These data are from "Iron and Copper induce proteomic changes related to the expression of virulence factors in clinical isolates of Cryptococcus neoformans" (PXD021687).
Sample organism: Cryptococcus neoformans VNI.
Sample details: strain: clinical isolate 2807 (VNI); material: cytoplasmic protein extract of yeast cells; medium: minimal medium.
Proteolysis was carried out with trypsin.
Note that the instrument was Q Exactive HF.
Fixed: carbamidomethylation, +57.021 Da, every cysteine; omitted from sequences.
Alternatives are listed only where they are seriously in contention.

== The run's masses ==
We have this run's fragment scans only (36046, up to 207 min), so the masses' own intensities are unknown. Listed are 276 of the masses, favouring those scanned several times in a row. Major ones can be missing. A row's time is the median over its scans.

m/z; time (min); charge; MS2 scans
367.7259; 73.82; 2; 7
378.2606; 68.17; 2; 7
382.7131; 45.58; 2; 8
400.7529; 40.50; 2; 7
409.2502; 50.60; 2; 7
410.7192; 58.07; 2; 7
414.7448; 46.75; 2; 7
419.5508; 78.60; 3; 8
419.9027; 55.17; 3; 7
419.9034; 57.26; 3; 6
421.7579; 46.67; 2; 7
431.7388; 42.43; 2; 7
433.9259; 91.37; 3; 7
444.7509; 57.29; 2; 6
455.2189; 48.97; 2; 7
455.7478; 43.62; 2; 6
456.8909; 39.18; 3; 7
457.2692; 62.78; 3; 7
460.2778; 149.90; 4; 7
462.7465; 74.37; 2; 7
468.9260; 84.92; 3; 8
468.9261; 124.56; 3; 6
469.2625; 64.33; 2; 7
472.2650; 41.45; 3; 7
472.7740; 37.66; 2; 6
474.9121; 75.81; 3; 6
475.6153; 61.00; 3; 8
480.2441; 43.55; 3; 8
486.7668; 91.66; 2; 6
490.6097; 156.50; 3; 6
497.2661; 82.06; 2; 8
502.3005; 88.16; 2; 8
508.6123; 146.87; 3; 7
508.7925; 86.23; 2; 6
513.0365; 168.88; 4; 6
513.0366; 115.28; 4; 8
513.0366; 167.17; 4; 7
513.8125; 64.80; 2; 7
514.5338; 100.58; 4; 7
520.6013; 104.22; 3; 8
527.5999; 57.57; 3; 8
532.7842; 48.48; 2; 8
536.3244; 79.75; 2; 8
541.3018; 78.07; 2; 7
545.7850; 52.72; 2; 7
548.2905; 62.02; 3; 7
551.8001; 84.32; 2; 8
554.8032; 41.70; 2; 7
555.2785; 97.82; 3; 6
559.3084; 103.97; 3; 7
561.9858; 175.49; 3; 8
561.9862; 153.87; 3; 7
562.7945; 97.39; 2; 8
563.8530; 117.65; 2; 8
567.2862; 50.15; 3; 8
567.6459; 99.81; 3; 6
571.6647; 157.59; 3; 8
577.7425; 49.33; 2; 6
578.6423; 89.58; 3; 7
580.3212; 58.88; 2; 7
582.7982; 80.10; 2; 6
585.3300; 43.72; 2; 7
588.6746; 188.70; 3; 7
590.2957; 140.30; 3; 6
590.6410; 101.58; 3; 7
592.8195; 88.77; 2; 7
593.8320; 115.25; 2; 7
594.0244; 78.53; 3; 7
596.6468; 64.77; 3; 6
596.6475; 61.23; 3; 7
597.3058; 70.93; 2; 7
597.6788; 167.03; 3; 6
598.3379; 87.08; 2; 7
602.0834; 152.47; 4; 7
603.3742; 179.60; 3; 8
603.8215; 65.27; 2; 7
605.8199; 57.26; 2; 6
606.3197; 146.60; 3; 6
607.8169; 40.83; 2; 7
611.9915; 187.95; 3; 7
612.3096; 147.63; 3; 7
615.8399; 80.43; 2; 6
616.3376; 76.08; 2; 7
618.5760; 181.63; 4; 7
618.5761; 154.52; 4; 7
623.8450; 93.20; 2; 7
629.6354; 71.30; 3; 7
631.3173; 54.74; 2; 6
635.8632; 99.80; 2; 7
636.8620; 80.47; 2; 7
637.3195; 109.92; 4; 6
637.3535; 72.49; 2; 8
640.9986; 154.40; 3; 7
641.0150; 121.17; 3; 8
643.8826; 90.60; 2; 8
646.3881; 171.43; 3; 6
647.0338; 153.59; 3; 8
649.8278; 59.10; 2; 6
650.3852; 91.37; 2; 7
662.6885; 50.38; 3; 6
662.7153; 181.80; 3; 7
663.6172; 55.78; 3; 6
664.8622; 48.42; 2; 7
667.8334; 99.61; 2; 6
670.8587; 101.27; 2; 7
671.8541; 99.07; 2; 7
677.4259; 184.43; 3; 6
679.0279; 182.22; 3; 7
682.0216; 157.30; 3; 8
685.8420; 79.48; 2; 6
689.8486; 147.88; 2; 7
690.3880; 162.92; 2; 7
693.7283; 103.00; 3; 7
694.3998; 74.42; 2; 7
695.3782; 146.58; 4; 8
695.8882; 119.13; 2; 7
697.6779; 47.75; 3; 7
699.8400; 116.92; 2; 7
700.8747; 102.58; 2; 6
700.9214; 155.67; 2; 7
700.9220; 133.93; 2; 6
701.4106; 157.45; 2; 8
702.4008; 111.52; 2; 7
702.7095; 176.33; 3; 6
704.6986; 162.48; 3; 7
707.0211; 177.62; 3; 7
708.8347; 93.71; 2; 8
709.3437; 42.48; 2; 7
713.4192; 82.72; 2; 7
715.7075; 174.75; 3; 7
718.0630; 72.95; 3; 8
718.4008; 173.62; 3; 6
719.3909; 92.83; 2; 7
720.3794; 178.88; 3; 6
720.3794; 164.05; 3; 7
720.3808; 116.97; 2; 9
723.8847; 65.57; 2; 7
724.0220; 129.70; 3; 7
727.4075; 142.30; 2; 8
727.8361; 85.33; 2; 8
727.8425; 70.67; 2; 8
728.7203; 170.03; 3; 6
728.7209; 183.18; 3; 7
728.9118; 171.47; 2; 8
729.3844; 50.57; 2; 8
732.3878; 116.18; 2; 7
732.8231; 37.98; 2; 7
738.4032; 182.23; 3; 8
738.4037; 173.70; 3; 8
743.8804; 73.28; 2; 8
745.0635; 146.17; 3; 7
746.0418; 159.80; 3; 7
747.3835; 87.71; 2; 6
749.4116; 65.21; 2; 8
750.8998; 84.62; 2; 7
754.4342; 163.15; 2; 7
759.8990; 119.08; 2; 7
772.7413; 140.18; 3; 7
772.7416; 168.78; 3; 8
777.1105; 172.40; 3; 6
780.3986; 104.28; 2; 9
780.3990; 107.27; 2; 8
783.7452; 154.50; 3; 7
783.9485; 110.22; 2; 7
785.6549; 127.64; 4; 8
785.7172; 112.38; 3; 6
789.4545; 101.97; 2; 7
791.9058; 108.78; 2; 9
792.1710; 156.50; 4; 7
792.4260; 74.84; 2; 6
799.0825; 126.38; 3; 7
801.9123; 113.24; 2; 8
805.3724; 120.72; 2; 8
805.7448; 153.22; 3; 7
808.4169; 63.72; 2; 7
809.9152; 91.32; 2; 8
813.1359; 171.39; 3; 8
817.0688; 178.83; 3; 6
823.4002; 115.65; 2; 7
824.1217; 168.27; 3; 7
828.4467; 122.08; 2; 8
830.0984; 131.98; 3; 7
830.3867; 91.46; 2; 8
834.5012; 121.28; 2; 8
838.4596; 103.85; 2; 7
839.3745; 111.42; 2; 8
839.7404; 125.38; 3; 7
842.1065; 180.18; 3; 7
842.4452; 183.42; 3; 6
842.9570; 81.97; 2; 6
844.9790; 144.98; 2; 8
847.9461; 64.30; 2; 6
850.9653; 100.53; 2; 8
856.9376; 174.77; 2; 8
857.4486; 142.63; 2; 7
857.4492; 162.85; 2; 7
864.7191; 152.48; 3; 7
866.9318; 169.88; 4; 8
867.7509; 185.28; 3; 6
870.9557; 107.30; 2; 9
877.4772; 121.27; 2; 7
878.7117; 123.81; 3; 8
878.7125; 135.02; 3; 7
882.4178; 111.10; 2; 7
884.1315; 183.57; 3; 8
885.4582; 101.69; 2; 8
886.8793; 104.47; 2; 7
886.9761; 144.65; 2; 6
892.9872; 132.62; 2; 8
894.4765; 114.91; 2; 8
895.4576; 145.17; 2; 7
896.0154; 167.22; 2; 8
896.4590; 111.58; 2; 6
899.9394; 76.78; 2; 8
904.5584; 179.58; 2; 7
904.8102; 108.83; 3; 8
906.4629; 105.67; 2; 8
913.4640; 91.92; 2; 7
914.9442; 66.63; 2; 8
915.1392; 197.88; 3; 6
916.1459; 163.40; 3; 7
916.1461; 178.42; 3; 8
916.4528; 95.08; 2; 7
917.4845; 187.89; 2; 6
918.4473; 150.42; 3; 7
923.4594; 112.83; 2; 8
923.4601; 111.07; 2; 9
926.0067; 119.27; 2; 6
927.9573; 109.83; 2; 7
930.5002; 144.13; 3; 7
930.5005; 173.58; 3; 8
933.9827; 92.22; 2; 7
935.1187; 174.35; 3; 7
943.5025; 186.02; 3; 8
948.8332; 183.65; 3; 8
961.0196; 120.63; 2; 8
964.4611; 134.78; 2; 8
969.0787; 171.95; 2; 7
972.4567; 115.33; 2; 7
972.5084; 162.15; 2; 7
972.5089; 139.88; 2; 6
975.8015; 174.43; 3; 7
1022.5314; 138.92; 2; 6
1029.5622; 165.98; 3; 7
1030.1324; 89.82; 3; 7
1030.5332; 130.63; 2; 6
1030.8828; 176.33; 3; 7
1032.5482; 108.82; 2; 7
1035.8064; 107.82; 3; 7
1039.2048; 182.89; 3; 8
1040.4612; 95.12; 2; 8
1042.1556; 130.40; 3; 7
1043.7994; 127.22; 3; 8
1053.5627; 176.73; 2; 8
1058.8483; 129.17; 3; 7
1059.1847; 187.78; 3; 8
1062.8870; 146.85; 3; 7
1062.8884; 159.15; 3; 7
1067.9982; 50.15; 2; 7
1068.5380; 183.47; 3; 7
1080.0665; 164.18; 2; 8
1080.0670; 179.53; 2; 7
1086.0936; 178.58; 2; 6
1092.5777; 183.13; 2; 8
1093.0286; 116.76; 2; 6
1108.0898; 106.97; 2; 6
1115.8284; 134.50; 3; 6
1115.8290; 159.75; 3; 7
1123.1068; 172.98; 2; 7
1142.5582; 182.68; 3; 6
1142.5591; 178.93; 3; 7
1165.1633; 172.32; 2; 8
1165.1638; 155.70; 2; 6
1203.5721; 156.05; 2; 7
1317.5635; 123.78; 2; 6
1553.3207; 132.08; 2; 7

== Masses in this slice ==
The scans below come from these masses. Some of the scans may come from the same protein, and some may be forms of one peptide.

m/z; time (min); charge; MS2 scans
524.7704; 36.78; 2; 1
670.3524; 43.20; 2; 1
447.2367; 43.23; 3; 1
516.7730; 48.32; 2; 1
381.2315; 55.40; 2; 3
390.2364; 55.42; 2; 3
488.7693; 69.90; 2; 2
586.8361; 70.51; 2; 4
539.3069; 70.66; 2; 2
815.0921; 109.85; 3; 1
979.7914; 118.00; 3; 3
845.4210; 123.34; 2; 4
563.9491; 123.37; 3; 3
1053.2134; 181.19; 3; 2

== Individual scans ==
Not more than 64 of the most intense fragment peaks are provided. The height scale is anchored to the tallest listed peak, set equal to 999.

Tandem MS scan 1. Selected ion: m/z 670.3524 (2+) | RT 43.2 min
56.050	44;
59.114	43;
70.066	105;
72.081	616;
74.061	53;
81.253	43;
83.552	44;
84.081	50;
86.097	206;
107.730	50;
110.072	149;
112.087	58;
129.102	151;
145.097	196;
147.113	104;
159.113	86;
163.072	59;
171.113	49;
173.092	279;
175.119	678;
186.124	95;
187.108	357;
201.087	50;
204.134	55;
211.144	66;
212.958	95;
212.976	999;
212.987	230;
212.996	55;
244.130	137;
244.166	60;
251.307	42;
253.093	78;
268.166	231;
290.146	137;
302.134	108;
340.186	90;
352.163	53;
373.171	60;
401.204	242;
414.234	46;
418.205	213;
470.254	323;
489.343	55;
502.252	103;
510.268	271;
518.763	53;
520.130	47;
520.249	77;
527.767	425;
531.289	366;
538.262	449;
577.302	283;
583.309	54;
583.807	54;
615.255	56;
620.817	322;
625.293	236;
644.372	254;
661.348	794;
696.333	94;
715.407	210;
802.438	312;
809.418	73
First choice: VSVDHSAILQDR 99%
What each peak is: y1 = 175.119; y2 = 290.146; y3 = 418.205; y4 = 531.289; y5 = 644.372; y6 = 715.407; y7 = 802.438; y8²⁺ = 470.254; y9²⁺ = 527.767; y10²⁺ = 577.302; y11²⁺ = 620.817; b2 = 187.108; b4 = 401.204; b5 = 538.262; b6 = 625.293; b7 = 696.333; b8 = 809.418; y9-H2O²⁺ = 518.763; b3-H2O = 268.166; b5-H2O = 520.249; a2 = 159.113; a5 = 510.268; prec-H2O²⁺ = 661.348; internal DH = 253.093; internal SVD = 302.134; internal VDH = 352.163; imm(V) = 72.081; imm(L/I) = 86.097; imm(H) = 110.072; imm(R-NH3) = 112.087

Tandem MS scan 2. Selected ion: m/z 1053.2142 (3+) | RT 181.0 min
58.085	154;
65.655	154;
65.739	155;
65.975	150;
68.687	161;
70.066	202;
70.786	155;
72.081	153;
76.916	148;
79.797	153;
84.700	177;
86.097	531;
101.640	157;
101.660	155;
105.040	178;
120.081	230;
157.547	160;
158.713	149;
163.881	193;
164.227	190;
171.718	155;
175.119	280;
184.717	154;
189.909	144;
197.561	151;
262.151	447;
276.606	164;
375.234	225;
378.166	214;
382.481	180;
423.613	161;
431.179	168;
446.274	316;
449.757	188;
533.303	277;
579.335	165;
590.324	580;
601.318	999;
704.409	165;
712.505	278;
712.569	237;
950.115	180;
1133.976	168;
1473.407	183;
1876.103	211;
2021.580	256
First choice: TSGSLSLIHELGAAETEFLPWSQIGSALSR 60%; alternatively another sequence or form 40%
What each peak is: y1 = 175.119; y2 = 262.151; y3 = 375.234; y4 = 446.274; y5 = 533.303; y6 = 590.324; y11²⁺ = 601.318; internal TEF = 378.166; internal AETE = 431.179; imm(P) = 70.066; imm(L/I) = 86.097; imm(F) = 120.081

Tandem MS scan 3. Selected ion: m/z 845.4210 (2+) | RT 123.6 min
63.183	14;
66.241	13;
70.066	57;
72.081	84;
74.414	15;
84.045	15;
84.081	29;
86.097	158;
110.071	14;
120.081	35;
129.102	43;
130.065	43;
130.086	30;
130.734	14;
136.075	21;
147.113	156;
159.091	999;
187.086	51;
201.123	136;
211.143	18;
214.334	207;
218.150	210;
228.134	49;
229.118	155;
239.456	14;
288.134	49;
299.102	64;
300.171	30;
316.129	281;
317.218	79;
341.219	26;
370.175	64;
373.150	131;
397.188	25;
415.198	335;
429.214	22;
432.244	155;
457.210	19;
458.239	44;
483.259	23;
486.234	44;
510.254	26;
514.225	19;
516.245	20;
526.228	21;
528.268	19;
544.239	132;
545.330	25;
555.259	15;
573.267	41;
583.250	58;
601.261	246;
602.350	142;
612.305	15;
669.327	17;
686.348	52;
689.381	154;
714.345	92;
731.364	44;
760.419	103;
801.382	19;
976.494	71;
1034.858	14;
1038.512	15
First choice: DLWEGISEASGLDVAK 99%
What each peak is: y1 = 147.113; y2 = 218.150; y3 = 317.218; y4 = 432.244; y5 = 545.330; y6 = 602.350; y7 = 689.381; y8 = 760.419; y10 = 976.494; y14²⁺ = 731.364; b2 = 229.118; b3 = 415.198; b4 = 544.239; b5 = 601.261; b6 = 714.345; b7 = 801.382; y1-H2O = 129.102; y1-NH3 = 130.086; b3-H2O = 397.188; b4-H2O = 526.228; b5-H2O = 583.250; a2 = 201.123; a4 = 516.245; a5 = 573.267; a6 = 686.348; internal WE-CO = 288.134; internal LW = 300.171; internal WE = 316.129; internal WEG = 373.150; internal LWE = 429.214; internal LWEG = 486.234; imm(V) = 72.081; imm(E-H2O) = 84.045; imm(K-NH3) = 84.081; imm(L/I) = 86.097; imm(W) = 159.091

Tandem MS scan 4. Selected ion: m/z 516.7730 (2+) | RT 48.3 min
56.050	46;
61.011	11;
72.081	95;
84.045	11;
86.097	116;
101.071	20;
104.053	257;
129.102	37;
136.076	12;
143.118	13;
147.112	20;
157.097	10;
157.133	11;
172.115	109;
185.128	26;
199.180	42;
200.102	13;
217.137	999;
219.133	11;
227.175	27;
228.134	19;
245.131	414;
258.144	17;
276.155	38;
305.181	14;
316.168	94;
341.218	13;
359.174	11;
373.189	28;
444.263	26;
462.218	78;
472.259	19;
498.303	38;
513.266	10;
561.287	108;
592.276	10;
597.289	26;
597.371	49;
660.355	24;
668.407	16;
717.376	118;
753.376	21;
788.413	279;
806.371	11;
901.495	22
First choice: MLAGVVGEEK 99%
What each peak is: y1 = 147.112; y2 = 276.155; y4 = 462.218; y5 = 561.287; y6 = 660.355; y7 = 717.376; y8 = 788.413; y9 = 901.495; b2 = 245.131; b3 = 316.168; b4 = 373.189; b5 = 472.259; y1-H2O = 129.102; y2-H2O = 258.144; a2 = 217.137; a5 = 444.263; internal GV = 157.097; internal LA-CO = 157.133; internal LA = 185.128; internal AGV = 228.134; internal LAGV = 341.218; imm(V) = 72.081; imm(E-H2O) = 84.045; imm(L/I) = 86.097; imm(M) = 104.053

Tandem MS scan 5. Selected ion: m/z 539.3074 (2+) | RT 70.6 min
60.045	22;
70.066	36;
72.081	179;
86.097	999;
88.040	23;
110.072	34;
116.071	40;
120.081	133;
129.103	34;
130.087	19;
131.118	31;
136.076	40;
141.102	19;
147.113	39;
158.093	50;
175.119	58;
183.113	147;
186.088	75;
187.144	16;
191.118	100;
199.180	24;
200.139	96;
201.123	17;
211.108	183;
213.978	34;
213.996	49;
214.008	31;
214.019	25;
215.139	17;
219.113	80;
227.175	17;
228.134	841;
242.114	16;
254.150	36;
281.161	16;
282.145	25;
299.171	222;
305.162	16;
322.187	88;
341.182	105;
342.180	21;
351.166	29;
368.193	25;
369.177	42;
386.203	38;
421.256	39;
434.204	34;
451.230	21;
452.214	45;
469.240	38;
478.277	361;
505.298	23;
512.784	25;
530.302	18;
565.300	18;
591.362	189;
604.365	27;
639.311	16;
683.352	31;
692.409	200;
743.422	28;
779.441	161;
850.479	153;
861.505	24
First choice: LNASTIGVFR 99%
What each peak is: y1 = 175.119; y2 = 322.187; y3 = 421.256; y4 = 478.277; y5 = 591.362; y6 = 692.409; y7 = 779.441; y8 = 850.479; b2 = 228.134; b3 = 299.171; b4 = 386.203; y1-NH3 = 158.093; y2-NH3 = 305.162; b2-NH3 = 211.108; b3-H2O = 281.161; b3-NH3 = 282.145; b4-H2O = 368.193; b4-NH3 = 369.177; b5-H2O = 469.240; a2 = 200.139; prec-H2O²⁺ = 530.302; internal NA = 186.088; internal TI-CO = 187.144; internal TI = 215.139; imm(S) = 60.045; imm(V) = 72.081; imm(L/I) = 86.097; imm(F) = 120.081

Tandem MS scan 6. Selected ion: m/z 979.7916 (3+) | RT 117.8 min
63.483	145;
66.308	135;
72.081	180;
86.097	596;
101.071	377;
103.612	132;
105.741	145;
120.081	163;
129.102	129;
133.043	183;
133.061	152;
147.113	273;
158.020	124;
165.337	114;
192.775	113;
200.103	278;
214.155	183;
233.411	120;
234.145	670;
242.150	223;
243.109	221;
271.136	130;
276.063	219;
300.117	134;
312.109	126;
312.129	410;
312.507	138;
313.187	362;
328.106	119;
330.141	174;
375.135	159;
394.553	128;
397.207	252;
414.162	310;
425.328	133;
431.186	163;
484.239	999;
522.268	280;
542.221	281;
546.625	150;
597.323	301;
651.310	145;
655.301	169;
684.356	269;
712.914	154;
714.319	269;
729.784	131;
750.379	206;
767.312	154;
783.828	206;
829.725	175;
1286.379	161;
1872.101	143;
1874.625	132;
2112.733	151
First choice: SSHPIEVDCPDSNQIAQIFDSISYSK 90%
What each peak is: y1 = 147.113; y2 = 234.145; y3 = 397.207; y4 = 484.239; y5 = 597.323; y6 = 684.356; b3 = 312.129; b5 = 522.268; b6 = 651.310; b7 = 750.379; b14²⁺ = 783.828; y1-H2O = 129.102; internal AQ = 200.103; internal QI-CO = 214.155; internal QI = 242.150; internal NQ = 243.109; internal DC = 276.063; internal PDS = 300.117; internal QIA = 313.187; internal SNQ = 330.141; internal VDC = 375.135; internal PDSN = 414.162; internal PDSNQ = 542.221; internal PDSNQI = 655.301; imm(V) = 72.081; imm(L/I) = 86.097; imm(Q) = 101.071; imm(F) = 120.081; imm(C(cam)) = 133.043

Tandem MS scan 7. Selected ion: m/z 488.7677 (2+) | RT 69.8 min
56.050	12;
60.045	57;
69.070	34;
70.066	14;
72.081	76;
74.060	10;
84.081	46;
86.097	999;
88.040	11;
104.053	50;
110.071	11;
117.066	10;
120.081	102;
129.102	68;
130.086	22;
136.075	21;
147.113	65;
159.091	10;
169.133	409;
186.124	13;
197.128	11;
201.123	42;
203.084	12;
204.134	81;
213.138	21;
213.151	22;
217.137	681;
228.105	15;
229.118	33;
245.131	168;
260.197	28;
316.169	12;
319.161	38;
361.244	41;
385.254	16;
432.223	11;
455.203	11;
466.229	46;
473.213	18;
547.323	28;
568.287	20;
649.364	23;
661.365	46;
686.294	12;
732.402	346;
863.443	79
First choice: IMANWTLK 99%
What each peak is: y1 = 147.113; y2 = 260.197; y3 = 361.244; y4 = 547.323; y5 = 661.365; y6 = 732.402; y7 = 863.443; y7²⁺ = 432.223; b2 = 245.131; b3 = 316.169; y1-H2O = 129.102; y1-NH3 = 130.086; a2 = 217.137; internal MA = 203.084; internal ANWT = 473.213; imm(T) = 74.060; imm(K-NH3) = 84.081; imm(L/I) = 86.097; imm(M) = 104.053; imm(W) = 159.091

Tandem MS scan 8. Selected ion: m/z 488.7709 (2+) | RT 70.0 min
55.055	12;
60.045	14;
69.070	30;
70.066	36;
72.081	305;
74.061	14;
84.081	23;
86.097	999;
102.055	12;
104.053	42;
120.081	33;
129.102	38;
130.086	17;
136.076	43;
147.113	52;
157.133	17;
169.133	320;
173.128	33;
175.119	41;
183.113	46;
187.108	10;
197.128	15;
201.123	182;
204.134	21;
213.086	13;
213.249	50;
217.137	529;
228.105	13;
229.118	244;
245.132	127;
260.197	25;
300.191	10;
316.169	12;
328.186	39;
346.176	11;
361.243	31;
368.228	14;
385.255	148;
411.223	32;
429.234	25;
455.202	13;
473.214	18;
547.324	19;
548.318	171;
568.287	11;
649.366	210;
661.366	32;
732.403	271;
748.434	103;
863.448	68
Same precursor as scan 7 and at about the same time. Shared peaks include scan 7's b3, y1, y2, y3, y4, y5, y6 and y7.
First choice: IMANWTLK 90%
What each peak is: y1 = 147.113; y2 = 260.197; y3 = 361.243; y4 = 547.324; y5 = 661.366; y6 = 732.403; y7 = 863.448; b2 = 245.132; b3 = 316.169; y1-H2O = 129.102; y1-NH3 = 130.086; a2 = 217.137; internal ANWT = 473.214; imm(T) = 74.061; imm(K-NH3) = 84.081; imm(L/I) = 86.097; imm(M) = 104.053

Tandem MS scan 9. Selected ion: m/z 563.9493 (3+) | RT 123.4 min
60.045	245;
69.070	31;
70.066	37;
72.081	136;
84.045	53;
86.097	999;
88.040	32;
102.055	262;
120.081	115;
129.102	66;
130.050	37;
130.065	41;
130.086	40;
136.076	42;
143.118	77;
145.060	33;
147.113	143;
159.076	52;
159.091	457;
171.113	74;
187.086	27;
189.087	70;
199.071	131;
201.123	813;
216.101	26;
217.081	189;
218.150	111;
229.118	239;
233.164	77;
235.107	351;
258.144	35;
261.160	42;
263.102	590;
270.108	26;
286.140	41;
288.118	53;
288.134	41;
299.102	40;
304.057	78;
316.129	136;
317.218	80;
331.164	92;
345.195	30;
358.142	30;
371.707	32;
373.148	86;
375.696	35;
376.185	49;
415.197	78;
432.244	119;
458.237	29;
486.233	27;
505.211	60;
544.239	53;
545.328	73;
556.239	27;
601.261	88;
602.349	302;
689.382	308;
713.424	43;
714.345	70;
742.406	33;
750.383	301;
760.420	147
Same neutral mass as scan 3, in a different charge state and at about the same time. Recurring here: scan 3's y1, y2, y3, y4, y5, y6, y7 and y8.
First choice: DLWEGISEASGLDVAK 99%
What each peak is: y1 = 147.113; y2 = 218.150; y3 = 317.218; y4 = 432.244; y5 = 545.328; y6 = 602.349; y7 = 689.382; y7²⁺ = 345.195; y8 = 760.420; b2 = 229.118; b3 = 415.197; b4 = 544.239; b5 = 601.261; b6 = 714.345; y1-H2O = 129.102; y1-NH3 = 130.086; y8-H2O = 742.406; y8-H2O²⁺ = 371.707; a1 = 88.040; a2 = 201.123; internal GI-CO = 143.118; internal SG = 145.060; internal AS = 159.076; internal GI = 171.113; internal SE-CO = 189.087; internal SE-H2O = 199.071; internal SE = 217.081; internal GIS = 258.144; internal SEA-H2O = 270.108; internal GLD = 286.140; internal SEA = 288.118; internal WE-CO = 288.134; internal WE = 316.129; internal WEG = 373.148; internal LWEG = 486.233; imm(S) = 60.045; imm(V) = 72.081; imm(E-H2O) = 84.045; imm(L/I) = 86.097; imm(E) = 102.055; imm(W) = 159.091

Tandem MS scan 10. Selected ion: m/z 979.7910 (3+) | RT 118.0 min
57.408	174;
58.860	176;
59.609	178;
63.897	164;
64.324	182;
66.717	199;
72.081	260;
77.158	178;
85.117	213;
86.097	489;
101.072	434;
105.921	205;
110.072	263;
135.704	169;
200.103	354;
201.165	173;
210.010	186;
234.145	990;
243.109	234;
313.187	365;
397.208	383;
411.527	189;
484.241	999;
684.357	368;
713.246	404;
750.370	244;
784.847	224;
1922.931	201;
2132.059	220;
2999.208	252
Same precursor as scan 6 and at about the same time. The peaks in common include that scan's b7, y2, y3, y4 and y6.
First choice: SSHPIEVDCPDSNQIAQIFDSISYSK 60%; alternatively another sequence or form 40%
What each peak is: y2 = 234.145; y3 = 397.208; y4 = 484.241; y6 = 684.357; b7 = 750.370; internal AQ = 200.103; internal NQ = 243.109; internal QIA = 313.187; imm(V) = 72.081; imm(L/I) = 86.097; imm(Q) = 101.072; imm(H) = 110.072

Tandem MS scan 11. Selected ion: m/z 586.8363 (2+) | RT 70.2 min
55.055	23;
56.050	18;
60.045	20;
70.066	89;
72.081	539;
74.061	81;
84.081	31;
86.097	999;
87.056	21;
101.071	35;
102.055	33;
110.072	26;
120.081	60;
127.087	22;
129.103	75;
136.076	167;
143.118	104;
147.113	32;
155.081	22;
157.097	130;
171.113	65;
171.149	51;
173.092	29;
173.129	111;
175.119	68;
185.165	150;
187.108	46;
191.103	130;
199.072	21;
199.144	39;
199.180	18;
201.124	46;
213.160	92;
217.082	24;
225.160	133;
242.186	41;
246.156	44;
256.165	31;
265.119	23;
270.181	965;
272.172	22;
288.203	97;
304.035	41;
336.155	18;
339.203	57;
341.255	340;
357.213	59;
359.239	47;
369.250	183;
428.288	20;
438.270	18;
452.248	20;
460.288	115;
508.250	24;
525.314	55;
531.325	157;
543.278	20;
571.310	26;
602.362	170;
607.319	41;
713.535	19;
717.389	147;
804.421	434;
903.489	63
First choice: VGLVSDAATLAR 99%
What each peak is: y1 = 175.119; y2 = 246.156; y3 = 359.239; y4 = 460.288; y5 = 531.325; y6 = 602.362; y7 = 717.389; y8 = 804.421; y9 = 903.489; y9²⁺ = 452.248; b2 = 157.097; b3 = 270.181; b4 = 369.250; b6 = 571.310; b5-H2O = 438.270; a2 = 129.103; a3 = 242.186; a4 = 341.255; internal GL-CO = 143.118; internal AT-H2O = 155.081; internal GL = 171.113; internal AT = 173.092; internal LV-CO = 185.165; internal VS = 187.108; internal LV = 213.160; internal GLVS = 357.213; imm(S) = 60.045; imm(V) = 72.081; imm(T) = 74.061; imm(L/I) = 86.097

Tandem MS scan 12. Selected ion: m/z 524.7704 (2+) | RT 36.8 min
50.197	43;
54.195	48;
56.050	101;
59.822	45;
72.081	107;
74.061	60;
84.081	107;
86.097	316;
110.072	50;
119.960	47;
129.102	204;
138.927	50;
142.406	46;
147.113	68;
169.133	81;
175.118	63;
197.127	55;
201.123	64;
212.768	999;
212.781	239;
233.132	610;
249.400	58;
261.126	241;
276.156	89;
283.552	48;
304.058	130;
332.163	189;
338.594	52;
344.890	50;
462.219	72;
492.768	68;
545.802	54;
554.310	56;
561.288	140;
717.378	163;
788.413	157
Relative to scan 4, the neutral mass is about 15.99 Da heavier. The peaks in common include scan 4's y1, y2, y4, y5, y7 and y8. Moved by the same mass: that scan's b2 to 261.126, b3 to 332.163.
First choice: M(+15.99)LAGVVGEEK 99%
What each peak is: y1 = 147.113; y2 = 276.156; y4 = 462.219; y5 = 561.288; y7 = 717.378; y8 = 788.413; b2 = 261.126; b3 = 332.163; y1-H2O = 129.102; b2-CH4SO = 197.127; a2 = 233.132; prec-CH4SO²⁺ = 492.768; imm(V) = 72.081; imm(K-NH3) = 84.081; imm(L/I) = 86.097

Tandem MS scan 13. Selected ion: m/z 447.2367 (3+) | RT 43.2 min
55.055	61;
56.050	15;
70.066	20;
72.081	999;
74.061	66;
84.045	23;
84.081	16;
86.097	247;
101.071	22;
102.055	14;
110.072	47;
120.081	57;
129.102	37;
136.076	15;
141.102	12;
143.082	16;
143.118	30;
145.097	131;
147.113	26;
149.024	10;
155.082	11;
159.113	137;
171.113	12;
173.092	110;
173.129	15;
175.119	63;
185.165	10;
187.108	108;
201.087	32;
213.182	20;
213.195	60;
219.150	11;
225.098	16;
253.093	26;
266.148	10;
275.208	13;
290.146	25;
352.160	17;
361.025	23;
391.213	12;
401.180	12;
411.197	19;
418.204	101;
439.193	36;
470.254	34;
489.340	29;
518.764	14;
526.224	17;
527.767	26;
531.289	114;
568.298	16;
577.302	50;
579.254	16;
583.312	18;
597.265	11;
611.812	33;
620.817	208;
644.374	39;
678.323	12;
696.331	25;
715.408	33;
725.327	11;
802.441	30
The same neutral mass as scan 1, at another charge and at about the same time. The peaks in common include that scan's y4, y5, y6, y7, y8²⁺, y9²⁺, y10²⁺ and y11²⁺.
First choice: VSVDHSAILQDR 99%
What each peak is: y1 = 175.119; y2 = 290.146; y3 = 418.204; y4 = 531.289; y4²⁺ = 266.148; y5 = 644.374; y6 = 715.408; y7 = 802.441; y8²⁺ = 470.254; y9²⁺ = 527.767; y10²⁺ = 577.302; y11²⁺ = 620.817; b2 = 187.108; b7 = 696.331; y3-NH3 = 401.180; y9-H2O²⁺ = 518.764; y10-H2O²⁺ = 568.298; y11-H2O²⁺ = 611.812; b7-H2O = 678.323; a2 = 159.113; internal HS = 225.098; internal DH = 253.093; internal VDH = 352.160; internal SVDH = 439.193; imm(V) = 72.081; imm(Q-NH3) = 84.045; imm(L/I) = 86.097; imm(Q) = 101.071; imm(H) = 110.072

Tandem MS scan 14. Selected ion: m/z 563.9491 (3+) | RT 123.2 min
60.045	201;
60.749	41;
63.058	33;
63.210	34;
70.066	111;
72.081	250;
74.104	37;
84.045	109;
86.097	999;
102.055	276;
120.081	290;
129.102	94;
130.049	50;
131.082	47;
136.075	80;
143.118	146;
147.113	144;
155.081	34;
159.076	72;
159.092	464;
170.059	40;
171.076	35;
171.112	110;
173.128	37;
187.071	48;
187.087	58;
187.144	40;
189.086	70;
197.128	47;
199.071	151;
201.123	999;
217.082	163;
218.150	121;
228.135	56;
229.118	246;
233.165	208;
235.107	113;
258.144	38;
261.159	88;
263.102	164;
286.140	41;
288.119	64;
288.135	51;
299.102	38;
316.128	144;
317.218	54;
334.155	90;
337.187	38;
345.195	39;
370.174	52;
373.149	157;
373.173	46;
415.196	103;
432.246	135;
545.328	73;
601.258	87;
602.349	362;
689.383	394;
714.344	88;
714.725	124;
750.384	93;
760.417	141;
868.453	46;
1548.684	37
Same precursor as scan 9 and at about the same time. The peaks in common include scan 9's y2, y3, y4, y5, y6, y7, y7²⁺ and y8.
First choice: DLWEGISEASGLDVAK 99%
What each peak is: y1 = 147.113; y2 = 218.150; y3 = 317.218; y4 = 432.246; y5 = 545.328; y6 = 602.349; y7 = 689.383; y7²⁺ = 345.195; y8 = 760.417; b2 = 229.118; b3 = 415.196; b5 = 601.258; b6 = 714.344; y1-H2O = 129.102; a2 = 201.123; internal AS-CO = 131.082; internal GI-CO = 143.118; internal AS = 159.076; internal GI = 171.112; internal EG = 187.071; internal SE-CO = 189.086; internal SE-H2O = 199.071; internal SE = 217.082; internal GIS = 258.144; internal GLD = 286.140; internal SEA = 288.119; internal WE-CO = 288.135; internal WE = 316.128; internal WEG = 373.149; internal SGLD = 373.173; imm(S) = 60.045; imm(V) = 72.081; imm(E-H2O) = 84.045; imm(L/I) = 86.097; imm(E) = 102.055; imm(W) = 159.092

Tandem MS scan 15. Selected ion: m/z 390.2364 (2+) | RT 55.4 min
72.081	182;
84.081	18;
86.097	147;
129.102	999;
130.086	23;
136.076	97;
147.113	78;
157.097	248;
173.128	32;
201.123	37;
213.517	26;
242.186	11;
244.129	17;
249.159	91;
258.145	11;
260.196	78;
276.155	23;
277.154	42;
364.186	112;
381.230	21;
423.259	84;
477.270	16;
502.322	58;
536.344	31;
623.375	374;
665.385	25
First choice: GVSLYLK 99%
What each peak is: y1 = 147.113; y2 = 260.196; y3 = 423.259; y4 = 536.344; y5 = 623.375; b2 = 157.097; b3 = 244.129; y1-NH3 = 130.086; y2-H2O = 242.186; a2 = 129.102; prec-H2O²⁺ = 381.230; internal SL-CO = 173.128; internal SL = 201.123; internal LY-CO = 249.159; internal LY = 277.154; internal SLY = 364.186; internal SLYL = 477.270; imm(V) = 72.081; imm(K-NH3) = 84.081; imm(L/I) = 86.097; imm(Y) = 136.076

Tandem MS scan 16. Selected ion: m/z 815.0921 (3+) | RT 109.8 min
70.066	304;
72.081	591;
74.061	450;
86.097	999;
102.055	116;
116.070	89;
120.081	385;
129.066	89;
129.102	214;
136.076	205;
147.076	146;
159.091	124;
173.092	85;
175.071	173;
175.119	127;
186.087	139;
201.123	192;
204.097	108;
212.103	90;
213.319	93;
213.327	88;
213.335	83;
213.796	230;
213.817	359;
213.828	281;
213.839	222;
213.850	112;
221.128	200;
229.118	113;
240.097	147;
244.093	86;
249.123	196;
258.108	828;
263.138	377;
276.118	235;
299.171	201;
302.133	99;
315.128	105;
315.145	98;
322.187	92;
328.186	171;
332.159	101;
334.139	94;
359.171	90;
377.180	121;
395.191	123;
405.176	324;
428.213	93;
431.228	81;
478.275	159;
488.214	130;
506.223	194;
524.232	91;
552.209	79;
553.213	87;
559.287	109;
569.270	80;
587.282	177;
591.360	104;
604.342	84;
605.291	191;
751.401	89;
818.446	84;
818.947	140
Compared with scan 5, the neutral mass is about 1365.65 Da heavier. Recurring here: that scan's y1, y2, y4 and y5.
First choice: SSTFTVANPDAFKLNASTIGVFR 90%
What each peak is: y1 = 175.119; y2 = 322.187; y4 = 478.275; y5 = 591.360; y15²⁺ = 818.446; b2 = 175.071; b3 = 276.118; b5 = 524.232; b3-H2O = 258.108; b4-H2O = 405.176; b5-H2O = 506.223; b6-H2O = 605.291; a2 = 147.076; internal AN = 186.087; internal TV = 201.123; internal NP = 212.103; internal TF-CO = 221.128; internal TF = 249.123; internal LNA = 299.171; internal DAF = 334.139; internal PDAFK = 559.287; imm(P) = 70.066; imm(V) = 72.081; imm(T) = 74.061; imm(L/I) = 86.097; imm(F) = 120.081; y15²⁺ iso1 = 818.947

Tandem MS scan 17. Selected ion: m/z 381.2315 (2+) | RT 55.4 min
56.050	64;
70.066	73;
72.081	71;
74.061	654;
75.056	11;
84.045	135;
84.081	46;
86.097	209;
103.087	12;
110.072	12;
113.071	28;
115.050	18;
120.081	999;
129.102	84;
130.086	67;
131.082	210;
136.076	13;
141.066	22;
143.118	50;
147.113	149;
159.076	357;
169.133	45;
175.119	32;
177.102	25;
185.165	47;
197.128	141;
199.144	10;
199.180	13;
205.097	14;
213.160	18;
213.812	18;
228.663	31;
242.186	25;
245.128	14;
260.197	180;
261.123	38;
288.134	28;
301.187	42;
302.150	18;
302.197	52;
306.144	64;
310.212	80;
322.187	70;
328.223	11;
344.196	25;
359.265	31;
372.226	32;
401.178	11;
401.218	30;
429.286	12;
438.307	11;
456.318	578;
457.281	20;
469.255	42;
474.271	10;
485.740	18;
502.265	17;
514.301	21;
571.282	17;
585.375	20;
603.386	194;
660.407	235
First choice: TGFPVIK 99%
What each peak is: y1 = 147.113; y2 = 260.197; y3 = 359.265; y4 = 456.318; y4²⁺ = 228.663; y5 = 603.386; y5²⁺ = 302.197; y6 = 660.407; b2 = 159.076; b3 = 306.144; b5 = 502.265; y1-H2O = 129.102; y1-NH3 = 130.086; y2-H2O = 242.186; y4-H2O = 438.307; b2-H2O = 141.066; b3-H2O = 288.134; a1 = 74.061; a2 = 131.082; a5 = 474.271; prec-H2O²⁺ = 372.226; internal PV-CO = 169.133; internal GF-CO = 177.102; internal VI-CO = 185.165; internal PV = 197.128; internal GF = 205.097; internal VI = 213.160; internal FP = 245.128; internal GFP = 302.150; internal PVI = 310.212; internal FPV = 344.196; internal GFPV = 401.218; internal FPVI = 457.281; imm(P) = 70.066; imm(V) = 72.081; imm(K-NH3) = 84.081; imm(L/I) = 86.097; imm(F) = 120.081

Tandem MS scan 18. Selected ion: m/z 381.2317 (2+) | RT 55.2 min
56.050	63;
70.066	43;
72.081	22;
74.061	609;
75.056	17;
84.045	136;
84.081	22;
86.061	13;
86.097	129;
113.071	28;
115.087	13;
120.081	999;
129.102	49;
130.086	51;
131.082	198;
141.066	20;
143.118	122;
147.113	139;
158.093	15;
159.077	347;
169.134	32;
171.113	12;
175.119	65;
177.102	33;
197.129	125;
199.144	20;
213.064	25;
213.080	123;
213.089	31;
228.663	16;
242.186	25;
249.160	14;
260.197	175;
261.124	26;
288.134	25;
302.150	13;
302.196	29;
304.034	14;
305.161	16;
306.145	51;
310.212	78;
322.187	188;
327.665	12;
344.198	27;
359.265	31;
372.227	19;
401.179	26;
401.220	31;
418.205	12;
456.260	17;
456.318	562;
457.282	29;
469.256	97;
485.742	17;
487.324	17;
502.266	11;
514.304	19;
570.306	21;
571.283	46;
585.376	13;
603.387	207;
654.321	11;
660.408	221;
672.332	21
Same precursor as scan 17 and at about the same time. Recurring here: scan 17's y1, y2, y3, y4, y4²⁺, y5, y5²⁺ and y6.
First choice: TGFPVIK 99%
What each peak is: y1 = 147.113; y2 = 260.197; y3 = 359.265; y4 = 456.318; y4²⁺ = 228.663; y5 = 603.387; y5²⁺ = 302.196; y6 = 660.408; b2 = 159.077; b3 = 306.145; b5 = 502.266; y1-H2O = 129.102; y1-NH3 = 130.086; y2-H2O = 242.186; b2-H2O = 141.066; b3-H2O = 288.134; a1 = 74.061; a2 = 131.082; prec-H2O²⁺ = 372.227; internal PV-CO = 169.134; internal PV = 197.129; internal GFP = 302.150; internal PVI = 310.212; internal FPV = 344.198; internal GFPV = 401.220; internal FPVI = 457.282; imm(P) = 70.066; imm(V) = 72.081; imm(K-NH3) = 84.081; imm(L/I) = 86.097; imm(F) = 120.081
Probable second peptide in the scan: GIREDTFFR, 3+, precursor 380.86. Ions: b2 = 171.113; y1 = 175.119; y2 = 322.187; b4 = 456.260; y3 = 469.256; y4 = 570.306; b5 = 571.283; b6 = 672.332

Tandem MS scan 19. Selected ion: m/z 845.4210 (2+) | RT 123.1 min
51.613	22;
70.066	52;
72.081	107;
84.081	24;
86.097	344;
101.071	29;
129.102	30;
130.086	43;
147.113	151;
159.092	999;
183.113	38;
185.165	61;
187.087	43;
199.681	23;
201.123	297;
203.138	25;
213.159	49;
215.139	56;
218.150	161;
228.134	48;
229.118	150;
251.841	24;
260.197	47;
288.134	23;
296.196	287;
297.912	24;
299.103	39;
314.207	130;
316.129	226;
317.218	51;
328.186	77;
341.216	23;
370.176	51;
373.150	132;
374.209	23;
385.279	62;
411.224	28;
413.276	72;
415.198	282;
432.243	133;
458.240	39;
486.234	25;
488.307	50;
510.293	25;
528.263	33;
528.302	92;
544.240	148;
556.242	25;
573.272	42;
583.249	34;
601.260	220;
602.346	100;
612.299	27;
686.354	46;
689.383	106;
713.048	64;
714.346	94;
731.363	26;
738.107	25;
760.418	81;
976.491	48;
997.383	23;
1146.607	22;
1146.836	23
The same precursor as scan 3. Recurring here: that scan's y2, y3, y4, y6, y7, y8, y10 and y14²⁺.
First choice: DLWEGISEASGLDVAK 99%
What each peak is: y1 = 147.113; y2 = 218.150; y3 = 317.218; y4 = 432.243; y6 = 602.346; y7 = 689.383; y8 = 760.418; y10 = 976.491; y12 = 1146.607; y14²⁺ = 731.363; b2 = 229.118; b3 = 415.198; b4 = 544.240; b5 = 601.260; b6 = 714.346; y1-H2O = 129.102; y1-NH3 = 130.086; y5-NH3 = 528.302; b5-H2O = 583.249; a2 = 201.123; a6 = 686.354; internal WE-CO = 288.134; internal WE = 316.129; internal LDV = 328.186; internal WEG = 373.150; internal LWEG = 486.234; imm(V) = 72.081; imm(K-NH3) = 84.081; imm(L/I) = 86.097; imm(W) = 159.092

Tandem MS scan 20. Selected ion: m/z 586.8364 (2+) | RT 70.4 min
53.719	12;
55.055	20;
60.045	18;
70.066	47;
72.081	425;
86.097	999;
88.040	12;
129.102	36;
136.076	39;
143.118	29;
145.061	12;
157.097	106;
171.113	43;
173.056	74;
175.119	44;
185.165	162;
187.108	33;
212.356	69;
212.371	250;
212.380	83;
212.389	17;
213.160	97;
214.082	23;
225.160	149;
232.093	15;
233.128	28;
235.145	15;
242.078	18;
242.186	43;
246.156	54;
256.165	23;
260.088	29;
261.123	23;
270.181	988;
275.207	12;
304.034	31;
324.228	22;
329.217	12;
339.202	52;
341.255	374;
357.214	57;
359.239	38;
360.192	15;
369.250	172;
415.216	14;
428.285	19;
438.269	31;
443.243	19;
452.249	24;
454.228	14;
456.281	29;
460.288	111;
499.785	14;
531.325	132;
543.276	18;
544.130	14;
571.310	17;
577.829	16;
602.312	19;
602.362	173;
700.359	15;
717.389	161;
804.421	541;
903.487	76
Same precursor as scan 11 and at about the same time. The peaks in common include scan 11's y3, y4, y5, y6, y7, y8, y9 and y9²⁺.
First choice: VGLVSDAATLAR 99%
What each peak is: y1 = 175.119; y2 = 246.156; y3 = 359.239; y4 = 460.288; y5 = 531.325; y6 = 602.362; y7 = 717.389; y8 = 804.421; y9 = 903.487; y9²⁺ = 452.249; b2 = 157.097; b3 = 270.181; b4 = 369.250; b5 = 456.281; b6 = 571.310; y7-NH3 = 700.359; y9-H2O²⁺ = 443.243; y10-H2O²⁺ = 499.785; b5-H2O = 438.269; a2 = 129.102; a3 = 242.186; a4 = 341.255; a5 = 428.285; prec-H2O²⁺ = 577.829; internal GL-CO = 143.118; internal GL = 171.113; internal LV-CO = 185.165; internal VS = 187.108; internal LV = 213.160; internal GLVS = 357.214; internal LVSD = 415.216; imm(S) = 60.045; imm(V) = 72.081; imm(L/I) = 86.097; imm(D) = 88.040

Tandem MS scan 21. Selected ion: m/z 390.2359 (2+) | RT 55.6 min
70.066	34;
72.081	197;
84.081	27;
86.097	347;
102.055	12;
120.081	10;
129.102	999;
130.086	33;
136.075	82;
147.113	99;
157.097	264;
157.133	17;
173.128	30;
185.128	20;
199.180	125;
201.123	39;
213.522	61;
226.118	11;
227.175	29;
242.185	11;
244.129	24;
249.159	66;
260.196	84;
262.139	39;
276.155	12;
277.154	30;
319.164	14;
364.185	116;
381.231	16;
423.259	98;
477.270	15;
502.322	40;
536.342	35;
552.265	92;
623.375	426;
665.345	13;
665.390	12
Same precursor as scan 15 and at about the same time. The peaks in common include scan 15's b2, b3, y1, y2, y3, y4 and y5.
First choice: GVSLYLK 99%
What each peak is: y1 = 147.113; y2 = 260.196; y3 = 423.259; y4 = 536.342; y5 = 623.375; b2 = 157.097; b3 = 244.129; y1-NH3 = 130.086; y2-H2O = 242.185; b3-H2O = 226.118; a2 = 129.102; prec-H2O²⁺ = 381.231; internal SL-CO = 173.128; internal SL = 201.123; internal LY-CO = 249.159; internal LY = 277.154; internal SLY = 364.185; internal SLYL = 477.270; imm(V) = 72.081; imm(K-NH3) = 84.081; imm(L/I) = 86.097; imm(Y) = 136.075

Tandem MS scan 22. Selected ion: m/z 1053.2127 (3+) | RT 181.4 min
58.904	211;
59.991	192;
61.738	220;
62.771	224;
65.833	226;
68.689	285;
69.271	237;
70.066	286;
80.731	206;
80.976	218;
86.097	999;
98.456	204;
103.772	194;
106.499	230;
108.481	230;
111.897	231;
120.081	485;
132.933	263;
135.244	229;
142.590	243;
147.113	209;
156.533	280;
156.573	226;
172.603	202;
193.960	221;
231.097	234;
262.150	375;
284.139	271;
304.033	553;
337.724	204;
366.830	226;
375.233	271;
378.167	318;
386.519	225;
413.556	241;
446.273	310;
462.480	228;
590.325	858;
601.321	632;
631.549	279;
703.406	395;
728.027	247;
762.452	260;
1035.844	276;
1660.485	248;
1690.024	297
First choice: TSGSLSLIHELGAAETEFLPWSQIGSALSR 60%; alternatively another sequence or form 40%
What each peak is: y2 = 262.150; y3 = 375.233; y4 = 446.273; y6 = 590.325; y7 = 703.406; y11²⁺ = 601.321; internal TEF = 378.167; imm(P) = 70.066; imm(L/I) = 86.097; imm(F) = 120.081

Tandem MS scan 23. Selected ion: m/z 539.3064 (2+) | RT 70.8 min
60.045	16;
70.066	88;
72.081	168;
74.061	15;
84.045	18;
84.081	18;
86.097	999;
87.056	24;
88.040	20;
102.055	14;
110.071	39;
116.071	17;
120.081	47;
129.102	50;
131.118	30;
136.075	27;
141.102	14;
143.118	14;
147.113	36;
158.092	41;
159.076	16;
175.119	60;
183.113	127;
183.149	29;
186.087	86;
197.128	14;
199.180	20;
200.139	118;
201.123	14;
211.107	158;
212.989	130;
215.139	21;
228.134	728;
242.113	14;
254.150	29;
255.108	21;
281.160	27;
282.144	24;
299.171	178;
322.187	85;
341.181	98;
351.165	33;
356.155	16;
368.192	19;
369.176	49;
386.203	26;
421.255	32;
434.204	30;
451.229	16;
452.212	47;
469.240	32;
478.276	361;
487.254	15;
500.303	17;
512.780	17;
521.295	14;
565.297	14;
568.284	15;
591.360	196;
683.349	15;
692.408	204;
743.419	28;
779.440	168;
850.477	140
Same precursor as scan 5 and at about the same time. Recurring here: that scan's y1, y2, y3, y4, y5, y6, y7 and y8.
First choice: LNASTIGVFR 99%
What each peak is: y1 = 175.119; y2 = 322.187; y3 = 421.255; y4 = 478.276; y5 = 591.360; y6 = 692.408; y7 = 779.440; y8 = 850.477; b2 = 228.134; b3 = 299.171; b4 = 386.203; b5 = 487.254; y1-NH3 = 158.092; b2-NH3 = 211.107; b3-H2O = 281.160; b3-NH3 = 282.144; b4-H2O = 368.192; b4-NH3 = 369.176; b5-H2O = 469.240; a2 = 200.139; internal AS = 159.076; internal NA = 186.087; internal TI-H2O = 197.128; internal TI = 215.139; imm(S) = 60.045; imm(V) = 72.081; imm(T) = 74.061; imm(L/I) = 86.097; imm(N) = 87.056; imm(F) = 120.081

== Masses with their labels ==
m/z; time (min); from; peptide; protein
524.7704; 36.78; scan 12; M(+15.99)LAGVVGEEK; Aminopeptidase 2 (J9VLP9)
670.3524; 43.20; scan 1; VSVDHSAILQDR; Aminopeptidase 2 (J9VLP9)
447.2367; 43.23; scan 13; VSVDHSAILQDR; Aminopeptidase 2 (J9VLP9)
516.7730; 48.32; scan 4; MLAGVVGEEK; Aminopeptidase 2 (J9VLP9)
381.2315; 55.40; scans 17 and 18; TGFPVIK; Aminopeptidase 2 (J9VLP9)
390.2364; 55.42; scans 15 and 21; GVSLYLK; Aminopeptidase 2 (J9VLP9)
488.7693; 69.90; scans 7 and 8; IMANWTLK; Aminopeptidase 2 (J9VLP9)
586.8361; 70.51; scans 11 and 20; VGLVSDAATLAR; Aminopeptidase 2 (J9VLP9)
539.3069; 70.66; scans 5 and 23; LNASTIGVFR; Aminopeptidase 2 (J9VLP9)
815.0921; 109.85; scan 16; SSTFTVANPDAFKLNASTIGVFR; Aminopeptidase 2 (J9VLP9)
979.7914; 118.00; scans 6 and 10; SSHPIEVDCPDSNQIAQIFDSISYSK; Aminopeptidase 2 (J9VLP9)
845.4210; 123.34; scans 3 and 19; DLWEGISEASGLDVAK; Aminopeptidase 2 (J9VLP9)
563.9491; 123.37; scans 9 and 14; DLWEGISEASGLDVAK; Aminopeptidase 2 (J9VLP9)
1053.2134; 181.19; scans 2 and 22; TSGSLSLIHELGAAETEFLPWSQIGSALSR (uncertain); Aminopeptidase 2 (J9VLP9), if the peptide is right

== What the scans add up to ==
- Scans 1, 3, 4, 5, 6, 7, 8, 9, 11, 12, 13, 14, 15, 16, 17, 18, 19, 20, 21 and 23: 10 peptides of Aminopeptidase 2 (CNAG_04009, J9VLP9). These scans cover residues 517-542, 549-558, 562-568, 579-609, 654-688 and 712-723 of its 1014 residues. Scans 2, 10 and 22 may belong here too.